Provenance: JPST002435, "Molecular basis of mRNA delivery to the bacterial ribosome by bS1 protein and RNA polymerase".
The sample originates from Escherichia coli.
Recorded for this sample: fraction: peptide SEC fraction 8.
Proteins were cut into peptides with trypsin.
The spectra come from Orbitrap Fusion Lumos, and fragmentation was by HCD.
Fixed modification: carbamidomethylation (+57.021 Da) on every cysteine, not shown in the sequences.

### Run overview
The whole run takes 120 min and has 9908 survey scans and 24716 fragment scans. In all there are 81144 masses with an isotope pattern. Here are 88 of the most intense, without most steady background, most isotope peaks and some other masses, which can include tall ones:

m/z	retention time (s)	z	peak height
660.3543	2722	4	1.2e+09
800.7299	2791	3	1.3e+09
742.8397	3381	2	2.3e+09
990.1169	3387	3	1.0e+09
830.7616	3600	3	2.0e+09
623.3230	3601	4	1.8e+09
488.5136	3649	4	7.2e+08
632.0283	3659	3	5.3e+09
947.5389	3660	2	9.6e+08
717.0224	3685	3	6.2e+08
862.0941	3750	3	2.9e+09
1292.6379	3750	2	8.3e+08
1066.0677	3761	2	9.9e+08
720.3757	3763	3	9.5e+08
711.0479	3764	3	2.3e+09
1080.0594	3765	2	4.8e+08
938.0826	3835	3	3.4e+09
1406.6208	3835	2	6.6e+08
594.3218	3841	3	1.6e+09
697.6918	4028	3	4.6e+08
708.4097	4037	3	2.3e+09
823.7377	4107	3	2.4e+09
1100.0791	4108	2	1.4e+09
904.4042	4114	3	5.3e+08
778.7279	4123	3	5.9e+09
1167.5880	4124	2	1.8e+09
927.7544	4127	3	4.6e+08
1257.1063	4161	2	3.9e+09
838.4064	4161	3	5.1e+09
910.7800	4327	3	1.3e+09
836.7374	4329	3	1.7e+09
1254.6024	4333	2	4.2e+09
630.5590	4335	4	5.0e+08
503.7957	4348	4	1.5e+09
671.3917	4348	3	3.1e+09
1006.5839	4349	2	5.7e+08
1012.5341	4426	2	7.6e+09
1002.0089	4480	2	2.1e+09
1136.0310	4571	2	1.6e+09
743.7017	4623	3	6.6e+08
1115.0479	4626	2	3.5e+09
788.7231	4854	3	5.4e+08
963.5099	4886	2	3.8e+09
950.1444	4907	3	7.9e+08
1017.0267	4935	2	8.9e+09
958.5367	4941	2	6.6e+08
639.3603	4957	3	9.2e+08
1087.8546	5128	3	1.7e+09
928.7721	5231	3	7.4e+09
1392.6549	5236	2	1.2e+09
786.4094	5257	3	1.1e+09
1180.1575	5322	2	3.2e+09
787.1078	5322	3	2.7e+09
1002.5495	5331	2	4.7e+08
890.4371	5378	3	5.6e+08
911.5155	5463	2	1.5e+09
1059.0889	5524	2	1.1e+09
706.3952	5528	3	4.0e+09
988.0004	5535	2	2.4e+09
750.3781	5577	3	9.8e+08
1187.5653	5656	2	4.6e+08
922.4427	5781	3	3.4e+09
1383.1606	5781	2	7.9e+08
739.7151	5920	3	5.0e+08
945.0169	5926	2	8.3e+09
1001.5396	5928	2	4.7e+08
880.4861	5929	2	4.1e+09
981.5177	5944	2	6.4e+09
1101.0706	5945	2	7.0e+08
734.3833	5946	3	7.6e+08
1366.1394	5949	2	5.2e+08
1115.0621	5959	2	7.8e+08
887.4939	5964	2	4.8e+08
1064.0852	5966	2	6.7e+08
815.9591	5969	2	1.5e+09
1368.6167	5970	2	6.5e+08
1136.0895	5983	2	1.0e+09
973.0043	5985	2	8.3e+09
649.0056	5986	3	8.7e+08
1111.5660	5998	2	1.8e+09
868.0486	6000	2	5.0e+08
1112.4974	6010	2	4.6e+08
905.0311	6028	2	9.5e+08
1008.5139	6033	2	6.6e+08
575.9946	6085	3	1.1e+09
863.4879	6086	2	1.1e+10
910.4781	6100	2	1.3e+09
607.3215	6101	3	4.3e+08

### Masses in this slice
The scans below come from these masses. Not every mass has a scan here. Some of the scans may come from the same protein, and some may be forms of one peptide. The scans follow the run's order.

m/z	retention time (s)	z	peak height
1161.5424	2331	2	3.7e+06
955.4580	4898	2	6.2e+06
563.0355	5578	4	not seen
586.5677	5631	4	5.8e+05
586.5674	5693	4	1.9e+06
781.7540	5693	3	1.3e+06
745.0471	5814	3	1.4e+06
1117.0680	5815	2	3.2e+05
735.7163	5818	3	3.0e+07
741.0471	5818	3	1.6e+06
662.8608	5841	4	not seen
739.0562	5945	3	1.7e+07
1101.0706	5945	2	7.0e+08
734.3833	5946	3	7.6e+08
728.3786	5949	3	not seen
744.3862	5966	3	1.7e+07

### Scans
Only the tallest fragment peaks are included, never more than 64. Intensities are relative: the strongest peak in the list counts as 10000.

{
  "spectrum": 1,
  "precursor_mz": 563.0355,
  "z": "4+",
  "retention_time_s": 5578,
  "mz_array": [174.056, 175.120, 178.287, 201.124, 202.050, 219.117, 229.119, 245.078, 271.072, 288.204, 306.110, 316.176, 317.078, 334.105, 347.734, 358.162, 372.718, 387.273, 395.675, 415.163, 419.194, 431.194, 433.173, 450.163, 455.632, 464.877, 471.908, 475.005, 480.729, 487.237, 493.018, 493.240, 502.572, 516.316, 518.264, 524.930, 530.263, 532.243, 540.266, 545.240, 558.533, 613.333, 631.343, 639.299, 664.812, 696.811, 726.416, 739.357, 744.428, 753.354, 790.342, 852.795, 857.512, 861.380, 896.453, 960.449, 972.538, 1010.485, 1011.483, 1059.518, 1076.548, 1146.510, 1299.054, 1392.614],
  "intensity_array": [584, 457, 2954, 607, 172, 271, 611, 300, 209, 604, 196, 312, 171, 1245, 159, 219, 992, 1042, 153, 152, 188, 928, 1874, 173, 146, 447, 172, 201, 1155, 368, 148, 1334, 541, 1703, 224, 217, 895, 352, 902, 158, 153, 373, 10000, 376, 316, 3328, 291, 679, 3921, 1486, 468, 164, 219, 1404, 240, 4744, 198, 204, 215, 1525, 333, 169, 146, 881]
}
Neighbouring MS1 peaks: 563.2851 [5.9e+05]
Putative peptide: M[+15.9949]VEREEAVVW[+31.9898]DILDEVIR (confidence 90%)
From: DNA-directed RNA polymerase subunit beta' (rpoC, P0A8T8)
Ion assignments: y1 (175.120), internal VE-CO (201.124), a2 (219.117), internal VE (229.119), internal DE (245.078), y2 (288.204), internal W[+31.9898]D-CO (306.110), y5++ (316.176), internal W[+31.9898]D (334.105), internal LDE (358.162), y6++ (372.718), y3 (387.273), b6++ (395.675), b7++ (431.194), internal VW[+31.9898]D (433.173), b8++ (480.729), y4 (516.316), b9++ (530.263), internal VVW[+31.9898]D (532.243), parent-H2O++++ (558.533), y5-H2O (613.333), y5 (631.343), b10++ (639.299), b11++ (696.811), y6-H2O (726.416), y6 (744.428), b12++ (753.354), b6 (790.342), y7 (857.512), b7 (861.380), b8-CH4SO (896.453), b8 (960.449), y8 (972.538), b9 (1059.518), b11 (1392.614)

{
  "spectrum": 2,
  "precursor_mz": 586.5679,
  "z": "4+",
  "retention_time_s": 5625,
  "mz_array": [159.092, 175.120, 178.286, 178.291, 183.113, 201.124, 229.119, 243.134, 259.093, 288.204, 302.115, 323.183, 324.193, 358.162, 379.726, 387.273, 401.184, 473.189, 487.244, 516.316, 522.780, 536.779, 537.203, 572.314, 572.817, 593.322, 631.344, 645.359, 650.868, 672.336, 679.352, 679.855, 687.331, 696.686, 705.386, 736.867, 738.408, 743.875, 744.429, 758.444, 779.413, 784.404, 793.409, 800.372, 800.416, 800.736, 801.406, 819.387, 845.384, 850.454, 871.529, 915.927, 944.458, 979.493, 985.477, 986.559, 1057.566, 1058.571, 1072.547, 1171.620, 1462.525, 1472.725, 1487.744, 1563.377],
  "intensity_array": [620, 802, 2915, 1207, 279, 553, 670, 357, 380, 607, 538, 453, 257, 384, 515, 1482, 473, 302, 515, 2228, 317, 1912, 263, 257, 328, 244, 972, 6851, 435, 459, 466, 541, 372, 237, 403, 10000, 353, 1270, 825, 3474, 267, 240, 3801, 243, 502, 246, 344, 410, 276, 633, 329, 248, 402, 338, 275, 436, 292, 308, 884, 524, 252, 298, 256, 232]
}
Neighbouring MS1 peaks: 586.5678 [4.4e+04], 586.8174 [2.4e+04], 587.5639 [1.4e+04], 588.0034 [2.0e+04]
Putative peptide: unassigned

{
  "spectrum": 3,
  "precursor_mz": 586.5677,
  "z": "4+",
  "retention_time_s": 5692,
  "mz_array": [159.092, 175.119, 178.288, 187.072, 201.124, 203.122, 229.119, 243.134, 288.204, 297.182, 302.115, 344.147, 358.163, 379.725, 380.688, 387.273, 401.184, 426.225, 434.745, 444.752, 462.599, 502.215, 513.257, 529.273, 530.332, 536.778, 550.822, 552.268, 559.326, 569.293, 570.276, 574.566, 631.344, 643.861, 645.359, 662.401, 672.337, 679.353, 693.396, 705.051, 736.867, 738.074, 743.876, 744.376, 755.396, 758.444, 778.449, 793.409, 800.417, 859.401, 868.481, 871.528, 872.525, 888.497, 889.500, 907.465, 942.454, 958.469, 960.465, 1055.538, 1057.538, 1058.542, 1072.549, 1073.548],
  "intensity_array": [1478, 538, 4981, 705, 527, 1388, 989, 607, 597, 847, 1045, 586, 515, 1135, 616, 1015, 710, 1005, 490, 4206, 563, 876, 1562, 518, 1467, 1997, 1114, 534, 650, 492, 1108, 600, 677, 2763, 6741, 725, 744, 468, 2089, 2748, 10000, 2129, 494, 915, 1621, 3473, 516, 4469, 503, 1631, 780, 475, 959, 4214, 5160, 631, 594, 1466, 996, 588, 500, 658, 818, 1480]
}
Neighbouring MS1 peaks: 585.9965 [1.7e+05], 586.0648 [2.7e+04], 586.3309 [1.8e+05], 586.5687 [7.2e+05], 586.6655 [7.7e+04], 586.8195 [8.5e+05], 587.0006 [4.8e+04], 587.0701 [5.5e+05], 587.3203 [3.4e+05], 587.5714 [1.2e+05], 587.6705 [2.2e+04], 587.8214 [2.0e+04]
Compared with scan 1, this peptide measures about 94.13 Da heavier. Shared peaks include scan 1's y1, y2 and y3.
Putative peptide: KMVEREEAVVWDILDE[+14.0157]VIR (confidence 90%)
From: DNA-directed RNA polymerase subunit beta' (rpoC, P0A8T8)
Ion assignments: Imm-W (159.092), y1 (175.119), y2 (288.204), internal DE[+14.0157]V (358.163), y6++ (379.725), y3 (387.273), internal VWD (401.184), b13+++ (529.273), y4 (530.332), b9++ (536.778), y5 (645.359), b11++ (679.353), b12++ (736.867), b6-H2O (755.396), y6 (758.444), b13++ (793.409), y7 (871.528), b15++ (907.465), b9 (1072.549)

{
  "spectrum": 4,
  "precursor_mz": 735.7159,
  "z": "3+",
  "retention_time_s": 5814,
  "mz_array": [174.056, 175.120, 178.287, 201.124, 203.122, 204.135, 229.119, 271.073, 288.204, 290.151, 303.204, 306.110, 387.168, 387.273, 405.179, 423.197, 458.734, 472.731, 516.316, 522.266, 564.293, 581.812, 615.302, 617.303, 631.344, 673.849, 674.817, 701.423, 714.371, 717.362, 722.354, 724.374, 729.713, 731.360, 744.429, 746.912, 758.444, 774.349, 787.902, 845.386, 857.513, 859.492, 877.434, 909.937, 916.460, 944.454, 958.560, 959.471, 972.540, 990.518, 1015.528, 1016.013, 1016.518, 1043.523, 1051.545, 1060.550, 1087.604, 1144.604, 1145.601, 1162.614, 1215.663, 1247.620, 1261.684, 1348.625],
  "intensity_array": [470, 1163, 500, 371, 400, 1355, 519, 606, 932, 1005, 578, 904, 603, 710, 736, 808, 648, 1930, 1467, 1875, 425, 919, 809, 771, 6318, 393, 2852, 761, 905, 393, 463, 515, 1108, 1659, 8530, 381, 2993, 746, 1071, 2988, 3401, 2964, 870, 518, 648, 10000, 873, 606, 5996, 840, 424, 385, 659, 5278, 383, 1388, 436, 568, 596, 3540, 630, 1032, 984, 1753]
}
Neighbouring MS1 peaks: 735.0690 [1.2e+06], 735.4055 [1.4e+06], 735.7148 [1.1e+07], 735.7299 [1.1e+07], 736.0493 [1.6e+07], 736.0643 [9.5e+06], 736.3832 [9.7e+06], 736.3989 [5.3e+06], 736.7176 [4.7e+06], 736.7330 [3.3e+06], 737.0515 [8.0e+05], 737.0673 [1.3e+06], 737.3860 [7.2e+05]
Against scan 1, this peptide measures about 43.99 Da lighter. Recurring here: that scan's y1, y2, y3, y4, y5, y6, y7 and y8. Shifted by that mass, divided by the ion's charge: scan 1's b10++ to 617.303, b11 to 1348.625, b11++ to 674.817, b12++ to 731.360.
Putative peptide: MVEREEAVVW[+3.9949]DILDEVIR (confidence 90%)
From: DNA-directed RNA polymerase subunit beta' (rpoC, P0A8T8)
Ion assignments: y1 (175.120), internal VE-CO (201.124), a2 (203.122), internal VE (229.119), y2 (288.204), internal VW[+3.9949] (290.151), internal W[+3.9949]D (306.110), y3 (387.273), internal VW[+3.9949]D (405.179), b7++ (423.197), b8++ (472.731), y4 (516.316), b9++ (522.266), y9++ (581.812), b10++ (617.303), y5 (631.344), b11++ (674.817), b12-H2O++ (722.354), parent-H2O+++ (729.713), b12++ (731.360), y6 (744.429), b6 (774.349), b13++ (787.902), b7 (845.386), y7 (857.513), b15++ (909.937), a8 (916.460), b8 (944.454), b16++ (959.471), y8 (972.540), a9 (1015.528), b17++ (1016.013), b17++ M+1 (1016.518), b9 (1043.523), y9-H2O (1144.604), y9-H2O M+1 (1145.601), y9 (1162.614), y10 (1261.684), b11 (1348.625)

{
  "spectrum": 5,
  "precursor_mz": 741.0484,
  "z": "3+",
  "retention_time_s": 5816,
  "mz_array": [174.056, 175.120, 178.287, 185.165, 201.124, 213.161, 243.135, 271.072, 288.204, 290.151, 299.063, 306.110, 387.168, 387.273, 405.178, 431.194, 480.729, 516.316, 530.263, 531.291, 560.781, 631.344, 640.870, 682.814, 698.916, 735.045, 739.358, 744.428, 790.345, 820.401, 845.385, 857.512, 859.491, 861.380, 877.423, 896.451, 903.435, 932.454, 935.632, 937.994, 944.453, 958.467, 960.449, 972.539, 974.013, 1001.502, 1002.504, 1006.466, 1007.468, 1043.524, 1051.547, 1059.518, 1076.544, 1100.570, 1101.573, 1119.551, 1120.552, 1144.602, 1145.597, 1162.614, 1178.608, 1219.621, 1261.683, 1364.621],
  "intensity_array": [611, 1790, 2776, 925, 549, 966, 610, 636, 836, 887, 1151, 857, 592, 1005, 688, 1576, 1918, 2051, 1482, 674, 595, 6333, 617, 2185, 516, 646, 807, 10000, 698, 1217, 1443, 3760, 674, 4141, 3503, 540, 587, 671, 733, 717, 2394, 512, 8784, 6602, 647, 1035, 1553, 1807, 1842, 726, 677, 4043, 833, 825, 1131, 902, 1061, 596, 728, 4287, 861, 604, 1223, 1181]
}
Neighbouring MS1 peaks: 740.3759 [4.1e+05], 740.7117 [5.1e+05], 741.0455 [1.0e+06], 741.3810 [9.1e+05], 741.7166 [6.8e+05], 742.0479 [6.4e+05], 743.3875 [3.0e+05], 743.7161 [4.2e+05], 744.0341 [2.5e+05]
Relative to scan 4, this peptide measures about 16.00 Da heavier. Shared peaks include scan 4's y3, y4, y5, y6, y7, y8, y9 and y10. Shifted by that mass, divided by the ion's charge: that scan's b6 to 790.345, b7 to 861.380, b7++ to 431.194, b8 to 960.449, b8++ to 480.729.
Putative peptide: M[+15.9949]VEREEAVVW[+3.9949]DILDEVIR (confidence 90%)
From: DNA-directed RNA polymerase subunit beta' (rpoC, P0A8T8)
Ion assignments: y1 (175.120), internal VI-CO (185.165), internal VI (213.161), y2 (288.204), internal VW[+3.9949] (290.151), internal W[+3.9949]D (306.110), y3 (387.273), internal VW[+3.9949]D (405.178), b7++ (431.194), b8++ (480.729), y4 (516.316), b9++ (530.263), y5 (631.344), b11++ (682.814), parent-H2O+++ (735.045), b12++ (739.358), y6 (744.428), b6 (790.345), y7 (857.512), b7 (861.380), b8-CH4SO (896.451), a8 (932.454), b16-H2O++ (958.467), b8 (960.449), y8 (972.539), b9 (1059.518), y9-H2O (1144.602), y9-NH3 (1145.597), y9 (1162.614), y10 (1261.683), b11 (1364.621)

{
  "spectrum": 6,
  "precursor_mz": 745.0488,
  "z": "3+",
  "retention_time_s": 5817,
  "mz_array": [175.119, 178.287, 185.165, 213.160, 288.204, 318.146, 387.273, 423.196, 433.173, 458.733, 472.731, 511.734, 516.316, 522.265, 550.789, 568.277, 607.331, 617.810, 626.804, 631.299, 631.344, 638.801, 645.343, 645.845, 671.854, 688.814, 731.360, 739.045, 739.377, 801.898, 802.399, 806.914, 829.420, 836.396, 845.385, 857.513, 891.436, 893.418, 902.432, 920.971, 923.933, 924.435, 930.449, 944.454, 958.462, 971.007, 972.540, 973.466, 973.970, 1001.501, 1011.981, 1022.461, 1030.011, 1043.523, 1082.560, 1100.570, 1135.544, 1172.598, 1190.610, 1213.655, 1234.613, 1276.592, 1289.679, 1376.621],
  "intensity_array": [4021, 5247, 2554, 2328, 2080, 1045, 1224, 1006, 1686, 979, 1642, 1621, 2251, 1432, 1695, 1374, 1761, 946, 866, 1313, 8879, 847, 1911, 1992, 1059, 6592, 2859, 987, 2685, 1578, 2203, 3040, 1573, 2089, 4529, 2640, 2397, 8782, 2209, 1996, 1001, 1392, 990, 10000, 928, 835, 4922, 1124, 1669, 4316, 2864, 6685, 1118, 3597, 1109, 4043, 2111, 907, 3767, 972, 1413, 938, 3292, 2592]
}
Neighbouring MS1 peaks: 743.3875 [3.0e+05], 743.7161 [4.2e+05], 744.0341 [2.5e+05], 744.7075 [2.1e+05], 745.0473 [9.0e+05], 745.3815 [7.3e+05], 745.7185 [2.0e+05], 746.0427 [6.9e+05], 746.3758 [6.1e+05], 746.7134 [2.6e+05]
Relative to scan 1, the neutral mass is about 15.99 Da lighter. The peaks in common include that scan's y1, y2, y3, y4, y5, y7 and y8. Moved by the same mass, divided by the ion's charge: scan 1's b7 to 845.385, b7++ to 423.196, b8 to 944.454, b8++ to 472.731, b9 to 1043.523.
Putative peptide: MVEREEAVVW[+31.9898]DILDEVIR (confidence 90%)
From: DNA-directed RNA polymerase subunit beta' (rpoC, P0A8T8)
Ion assignments: y1 (175.119), internal VI-CO (185.165), internal VI (213.160), y2 (288.204), internal VW[+31.9898] (318.146), y3 (387.273), b7++ (423.196), internal VW[+31.9898]D (433.173), b8++ (472.731), y4 (516.316), b9++ (522.265), b10++ (631.299), y5 (631.344), y10++ (645.343), y10++ M+1 (645.845), b11++ (688.814), parent-H2O+++ (739.045), parent-NH3+++ (739.377), b13++ (801.898), b13++ M+1 (802.399), b7 (845.385), y7 (857.513), b15++ (923.933), b15++ M+1 (924.435), b8 (944.454), y8 (972.540), b16++ (973.466), b16++ M+1 (973.970), b17++ (1030.011), b9 (1043.523), y9-H2O (1172.598), y9 (1190.610), y10 (1289.679), b11 (1376.621)

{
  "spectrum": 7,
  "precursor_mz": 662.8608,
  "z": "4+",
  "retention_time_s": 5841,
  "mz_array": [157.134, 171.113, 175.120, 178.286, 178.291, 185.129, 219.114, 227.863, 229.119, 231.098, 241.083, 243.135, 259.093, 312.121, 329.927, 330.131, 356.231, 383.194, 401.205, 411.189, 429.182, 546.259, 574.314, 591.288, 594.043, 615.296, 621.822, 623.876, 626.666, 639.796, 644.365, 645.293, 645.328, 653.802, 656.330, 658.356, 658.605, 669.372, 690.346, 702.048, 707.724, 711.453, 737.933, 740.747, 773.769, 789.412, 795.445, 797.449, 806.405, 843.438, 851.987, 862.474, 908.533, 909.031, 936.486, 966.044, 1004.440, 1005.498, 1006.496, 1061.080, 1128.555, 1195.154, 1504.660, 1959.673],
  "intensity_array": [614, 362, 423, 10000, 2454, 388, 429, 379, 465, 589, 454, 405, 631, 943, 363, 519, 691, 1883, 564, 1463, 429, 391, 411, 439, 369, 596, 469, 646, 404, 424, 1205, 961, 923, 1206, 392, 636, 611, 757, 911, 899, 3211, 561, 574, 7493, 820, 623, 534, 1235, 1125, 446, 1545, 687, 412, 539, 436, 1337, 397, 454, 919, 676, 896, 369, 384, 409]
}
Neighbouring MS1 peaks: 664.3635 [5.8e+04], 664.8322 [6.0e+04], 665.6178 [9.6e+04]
Putative peptide: EEAVVW[+3.9949]DILDEVIREHPVLLNR (confidence 90%)
From: DNA-directed RNA polymerase subunit beta' (rpoC, P0A8T8)
Ion assignments: internal AV (171.113), y1 (175.120), internal DI (229.119), a2 (231.098), b2-H2O (241.083), b2 (259.093), b3-H2O (312.121), b3 (330.131), y6++ (356.231), b4-H2O (411.189), y10++ (623.876), y16+++ (644.365), parent-H2O++++ (658.356), parent-NH3++++ (658.605), y17+++ (707.724), y6 (711.453), y12++ (737.933), y18+++ (740.747), y19+++ (773.769), y13++ (795.445), y20+++ (797.449), y14++ (851.987), y15++ (908.533), y15++ M+1 (909.031), y16++ (966.044), y17++ (1061.080)

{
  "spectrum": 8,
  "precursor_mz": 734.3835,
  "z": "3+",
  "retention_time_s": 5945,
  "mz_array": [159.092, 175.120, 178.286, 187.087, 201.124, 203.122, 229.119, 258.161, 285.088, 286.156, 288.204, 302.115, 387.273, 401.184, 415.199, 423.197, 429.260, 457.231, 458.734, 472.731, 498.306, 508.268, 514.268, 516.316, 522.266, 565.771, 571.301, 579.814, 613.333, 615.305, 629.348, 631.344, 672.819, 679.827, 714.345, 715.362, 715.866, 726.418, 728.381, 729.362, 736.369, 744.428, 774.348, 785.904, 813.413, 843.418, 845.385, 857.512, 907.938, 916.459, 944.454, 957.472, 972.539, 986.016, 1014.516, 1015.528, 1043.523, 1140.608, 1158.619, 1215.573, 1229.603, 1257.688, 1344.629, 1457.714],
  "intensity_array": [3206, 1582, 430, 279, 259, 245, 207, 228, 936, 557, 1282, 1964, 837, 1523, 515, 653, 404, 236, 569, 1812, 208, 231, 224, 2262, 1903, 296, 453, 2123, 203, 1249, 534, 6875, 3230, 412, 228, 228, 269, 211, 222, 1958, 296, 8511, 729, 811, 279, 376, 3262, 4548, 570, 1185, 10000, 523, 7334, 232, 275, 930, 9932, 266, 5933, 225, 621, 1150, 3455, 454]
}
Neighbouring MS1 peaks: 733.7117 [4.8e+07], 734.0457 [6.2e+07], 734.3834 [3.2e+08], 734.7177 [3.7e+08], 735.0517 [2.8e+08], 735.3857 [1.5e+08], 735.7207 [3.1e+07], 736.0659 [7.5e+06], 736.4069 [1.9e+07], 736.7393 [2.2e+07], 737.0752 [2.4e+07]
Against scan 4, this peptide measures about 4.00 Da lighter. The peaks in common include that scan's y1, y2, y3, y4, y5, y6, y7 and y8. Moved by the same mass, divided by the ion's charge: scan 4's b10++ to 615.305, b11 to 1344.629, b11++ to 672.819, b12++ to 729.362, b13++ to 785.904.
Putative peptide: MVEREEAVVWDILDEVIR (confidence 99%)
From: DNA-directed RNA polymerase subunit beta' (rpoC, P0A8T8)
Ion assignments: Imm-W (159.092), y1 (175.120), internal VE-CO (201.124), a2 (203.122), internal VE (229.119), internal VW-CO (258.161), internal VW (286.156), y2 (288.204), internal WD (302.115), y3 (387.273), internal VWD (401.184), internal WDI (415.199), b7++ (423.197), y7++ (429.260), internal DILD (457.231), b8++ (472.731), y4-H2O (498.306), internal VERE (514.268), y4 (516.316), b9++ (522.266), y9-NH3++ (571.301), y9++ (579.814), y5-H2O (613.333), b10++ (615.305), y10++ (629.348), y5 (631.344), b11++ (672.819), y6-H2O (726.418), parent-H2O+++ (728.381), b12++ (729.362), y6 (744.428), b6 (774.348), b13++ (785.904), b14++ (843.418), b7 (845.385), y7 (857.512), b15++ (907.938), a8 (916.459), b8 (944.454), b16++ (957.472), y8 (972.539), y16++ (986.016), a9 (1015.528), b9 (1043.523), y9-H2O (1140.608), y9 (1158.619), b10 (1229.603), y10 (1257.688), b11 (1344.629), b12 (1457.714)

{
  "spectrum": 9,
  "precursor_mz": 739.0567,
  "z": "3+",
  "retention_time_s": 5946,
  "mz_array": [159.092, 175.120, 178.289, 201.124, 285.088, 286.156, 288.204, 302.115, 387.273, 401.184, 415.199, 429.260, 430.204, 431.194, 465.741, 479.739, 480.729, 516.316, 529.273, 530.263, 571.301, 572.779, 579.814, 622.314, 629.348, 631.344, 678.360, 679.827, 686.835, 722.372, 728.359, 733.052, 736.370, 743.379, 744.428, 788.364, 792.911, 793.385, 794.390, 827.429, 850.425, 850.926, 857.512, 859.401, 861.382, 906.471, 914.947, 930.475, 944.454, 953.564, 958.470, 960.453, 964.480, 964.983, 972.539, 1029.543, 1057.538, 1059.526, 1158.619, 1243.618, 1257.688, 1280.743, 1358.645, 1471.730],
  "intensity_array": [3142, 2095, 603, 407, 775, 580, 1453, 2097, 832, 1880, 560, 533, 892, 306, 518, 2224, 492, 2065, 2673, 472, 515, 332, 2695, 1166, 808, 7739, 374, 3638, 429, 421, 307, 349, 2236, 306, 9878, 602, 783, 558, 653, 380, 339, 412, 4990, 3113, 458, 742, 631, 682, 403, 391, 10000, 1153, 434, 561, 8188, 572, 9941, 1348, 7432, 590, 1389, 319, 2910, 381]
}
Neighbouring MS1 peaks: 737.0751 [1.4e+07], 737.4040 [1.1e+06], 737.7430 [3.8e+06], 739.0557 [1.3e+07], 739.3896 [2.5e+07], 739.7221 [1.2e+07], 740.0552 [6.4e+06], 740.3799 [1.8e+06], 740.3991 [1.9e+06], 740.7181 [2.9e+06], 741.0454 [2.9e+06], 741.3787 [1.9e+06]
Putative peptide: MVE[+14.0157]REEAVVWDILDEVIR (confidence 25%); MVEREE[+14.0157]AVVWDILDEVIR (confidence 25%); MVERE[+14.0157]EAVVWDILDEVIR (confidence 25%); MVER[+14.0157]EEAVVWDILDEVIR (confidence 10%)
From: DNA-directed RNA polymerase subunit beta' (rpoC, P0A8T8)
Ion assignments (best match): Imm-W (159.092), y1 (175.120), internal VW (286.156), y2 (288.204), internal WD (302.115), y3 (387.273), internal VWD (401.184), internal WDI (415.199), y7++ (429.260), b7++ (430.204), b8++ (479.739), y4 (516.316), b9++ (529.273), y9-NH3++ (571.301), y9++ (579.814), b10++ (622.314), y10++ (629.348), y5 (631.344), b11++ (679.827), parent-H2O+++ (733.052), b12++ (736.370), y6 (744.428), b6 (788.364), b13++ (792.911), b14++ (850.425), b14++ M+1 (850.926), y7 (857.512), b7 (859.401), b15++ (914.947), a8 (930.475), b8 (958.470), b16++ (964.480), b16++ M+1 (964.983), y8 (972.539), a9 (1029.543), b9 (1057.538), y9 (1158.619), b10 (1243.618), y10 (1257.688), b11 (1358.645), b12 (1471.730)

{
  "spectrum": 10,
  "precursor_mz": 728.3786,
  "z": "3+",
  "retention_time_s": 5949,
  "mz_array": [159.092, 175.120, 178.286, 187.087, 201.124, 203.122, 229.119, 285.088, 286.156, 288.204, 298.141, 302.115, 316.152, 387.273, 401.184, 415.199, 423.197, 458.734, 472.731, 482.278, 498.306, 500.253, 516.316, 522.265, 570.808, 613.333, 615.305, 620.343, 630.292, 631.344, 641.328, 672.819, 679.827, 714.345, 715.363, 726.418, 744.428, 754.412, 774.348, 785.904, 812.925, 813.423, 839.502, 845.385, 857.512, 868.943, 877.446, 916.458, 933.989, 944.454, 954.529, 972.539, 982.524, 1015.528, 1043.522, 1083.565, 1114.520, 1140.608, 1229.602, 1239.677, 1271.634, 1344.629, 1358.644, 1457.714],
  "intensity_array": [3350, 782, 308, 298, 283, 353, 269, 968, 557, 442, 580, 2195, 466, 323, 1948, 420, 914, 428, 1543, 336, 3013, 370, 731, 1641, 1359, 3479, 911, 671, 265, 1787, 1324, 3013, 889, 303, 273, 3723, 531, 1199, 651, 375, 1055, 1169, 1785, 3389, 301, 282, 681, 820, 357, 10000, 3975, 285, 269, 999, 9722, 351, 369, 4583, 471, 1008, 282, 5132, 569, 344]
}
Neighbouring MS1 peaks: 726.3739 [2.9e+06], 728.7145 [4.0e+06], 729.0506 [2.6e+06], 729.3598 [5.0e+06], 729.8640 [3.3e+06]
Compared with scan 8, this peptide measures about 18.01 Da lighter. Shared peaks include that scan's b11, b11++, b12, b13++, y1, y2, y3 and y4. Moved by the same mass: that scan's y5 to 613.333, y6 to 726.418, y7 to 839.502, y8 to 954.529, y9 to 1140.608.
Putative peptide: MVEREEAVVWDILD[-18.0106]EVIR (confidence 75%); MVEREEAVVWDILDE[-18.0106]VIR (confidence 15%)
From: DNA-directed RNA polymerase subunit beta' (rpoC, P0A8T8)
Ion assignments (best match): Imm-W (159.092), y1 (175.120), internal VE-CO (201.124), a2 (203.122), internal VE (229.119), internal VW (286.156), y2 (288.204), internal WD (302.115), y3 (387.273), internal VWD (401.184), internal WDI (415.199), b7++ (423.197), b8++ (472.731), y4-H2O (498.306), internal VVWD (500.253), y4 (516.316), b9++ (522.265), y9++ (570.808), y5 (613.333), b10++ (615.305), y10++ (620.343), b11++ (672.819), y6 (726.418), b6 (774.348), b13++ (785.904), y7 (839.502), b7 (845.385), a8 (916.458), b8 (944.454), y8 (954.529), a9 (1015.528), b9 (1043.522), y9 (1140.608), b10 (1229.602), y10 (1239.677), b11 (1344.629), b12 (1457.714)

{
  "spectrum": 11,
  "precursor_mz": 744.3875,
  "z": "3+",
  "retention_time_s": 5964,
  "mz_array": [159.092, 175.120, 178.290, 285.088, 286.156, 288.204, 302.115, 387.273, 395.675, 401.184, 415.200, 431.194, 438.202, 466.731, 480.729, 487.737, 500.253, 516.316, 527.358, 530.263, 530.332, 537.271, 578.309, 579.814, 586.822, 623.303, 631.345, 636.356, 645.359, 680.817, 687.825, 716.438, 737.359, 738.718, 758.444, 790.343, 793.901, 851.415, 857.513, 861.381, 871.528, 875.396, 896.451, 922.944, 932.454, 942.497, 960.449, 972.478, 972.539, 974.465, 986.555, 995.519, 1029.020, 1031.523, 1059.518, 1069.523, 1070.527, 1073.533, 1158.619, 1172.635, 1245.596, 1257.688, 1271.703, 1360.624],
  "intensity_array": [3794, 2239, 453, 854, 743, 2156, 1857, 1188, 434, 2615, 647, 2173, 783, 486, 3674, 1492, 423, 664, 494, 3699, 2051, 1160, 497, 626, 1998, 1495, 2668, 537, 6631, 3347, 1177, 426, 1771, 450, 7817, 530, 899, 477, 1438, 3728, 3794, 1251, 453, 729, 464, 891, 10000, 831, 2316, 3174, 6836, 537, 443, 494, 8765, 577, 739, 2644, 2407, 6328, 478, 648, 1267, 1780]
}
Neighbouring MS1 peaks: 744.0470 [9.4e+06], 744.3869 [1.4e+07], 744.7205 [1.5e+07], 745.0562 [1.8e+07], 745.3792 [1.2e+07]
Against scan 5, the neutral mass is about 10.02 Da heavier. Recurring here: that scan's b7++, b8, b8++, b9, b9++, y1, y2 and y3. Moved by the same mass: that scan's y9 to 1172.635, y10 to 1271.703.
Putative peptide: M[+15.9949]VEREEAVVWDILDE[+14.0157]VIR (confidence 85%)
From: DNA-directed RNA polymerase subunit beta' (rpoC, P0A8T8)
Ion assignments: Imm-W (159.092), y1 (175.120), internal VW (286.156), y2 (288.204), internal WD (302.115), y3 (387.273), b6++ (395.675), internal VWD (401.184), internal WDI (415.200), b7++ (431.194), b8++ (480.729), internal VVWD (500.253), b9++ (530.263), y4 (530.332), y9-NH3++ (578.309), y9++ (586.822), b10++ (623.303), y10++ (636.356), y5 (645.359), b11++ (680.817), b12++ (737.359), parent-NH3+++ (738.718), y6 (758.444), b6 (790.343), b13++ (793.901), b14++ (851.415), b7 (861.381), y7 (871.528), b8-CH4SO (896.451), b15++ (922.944), a8 (932.454), b8 (960.449), b16++ (972.478), y8 (986.555), b9-CH4SO (995.519), b17++ (1029.020), a9 (1031.523), b9 (1059.518), y9 (1172.635), b10 (1245.596), y10 (1271.703), b11 (1360.624)

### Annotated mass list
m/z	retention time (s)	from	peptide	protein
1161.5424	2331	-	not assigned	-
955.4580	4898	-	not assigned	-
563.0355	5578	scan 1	M[+15.9949]VEREEAVVW[+31.9898]DILDEVIR	rpoC
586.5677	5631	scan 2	not assigned	-
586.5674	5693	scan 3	KMVEREEAVVWDILDE[+14.0157]VIR	rpoC
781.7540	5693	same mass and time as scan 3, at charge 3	KMVEREEAVVWDILDE[+14.0157]VIR	rpoC
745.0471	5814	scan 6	MVEREEAVVW[+31.9898]DILDEVIR	rpoC
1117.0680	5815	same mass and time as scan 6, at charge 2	MVEREEAVVW[+31.9898]DILDEVIR	rpoC
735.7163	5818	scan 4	MVEREEAVVW[+3.9949]DILDEVIR	rpoC
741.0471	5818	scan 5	M[+15.9949]VEREEAVVW[+3.9949]DILDEVIR	rpoC
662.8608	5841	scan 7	EEAVVW[+3.9949]DILDEVIREHPVLLNR	rpoC
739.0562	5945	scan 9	MVE[+14.0157]REEAVVWDILDEVIR (site uncertain)	rpoC
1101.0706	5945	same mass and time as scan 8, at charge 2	MVEREEAVVWDILDEVIR	rpoC
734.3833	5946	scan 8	MVEREEAVVWDILDEVIR	rpoC
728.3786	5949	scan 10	MVEREEAVVWDILD[-18.0106]EVIR (site uncertain)	rpoC
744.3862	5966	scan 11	M[+15.9949]VEREEAVVWDILDE[+14.0157]VIR	rpoC

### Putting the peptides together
- Scans 1, 3, 4, 5, 6, 7, 8, 9, 10 and 11: 3 peptides of DNA-directed RNA polymerase subunit beta' (rpoC, P0A8T8). These scans cover residues 399-425 of its 1407 residues.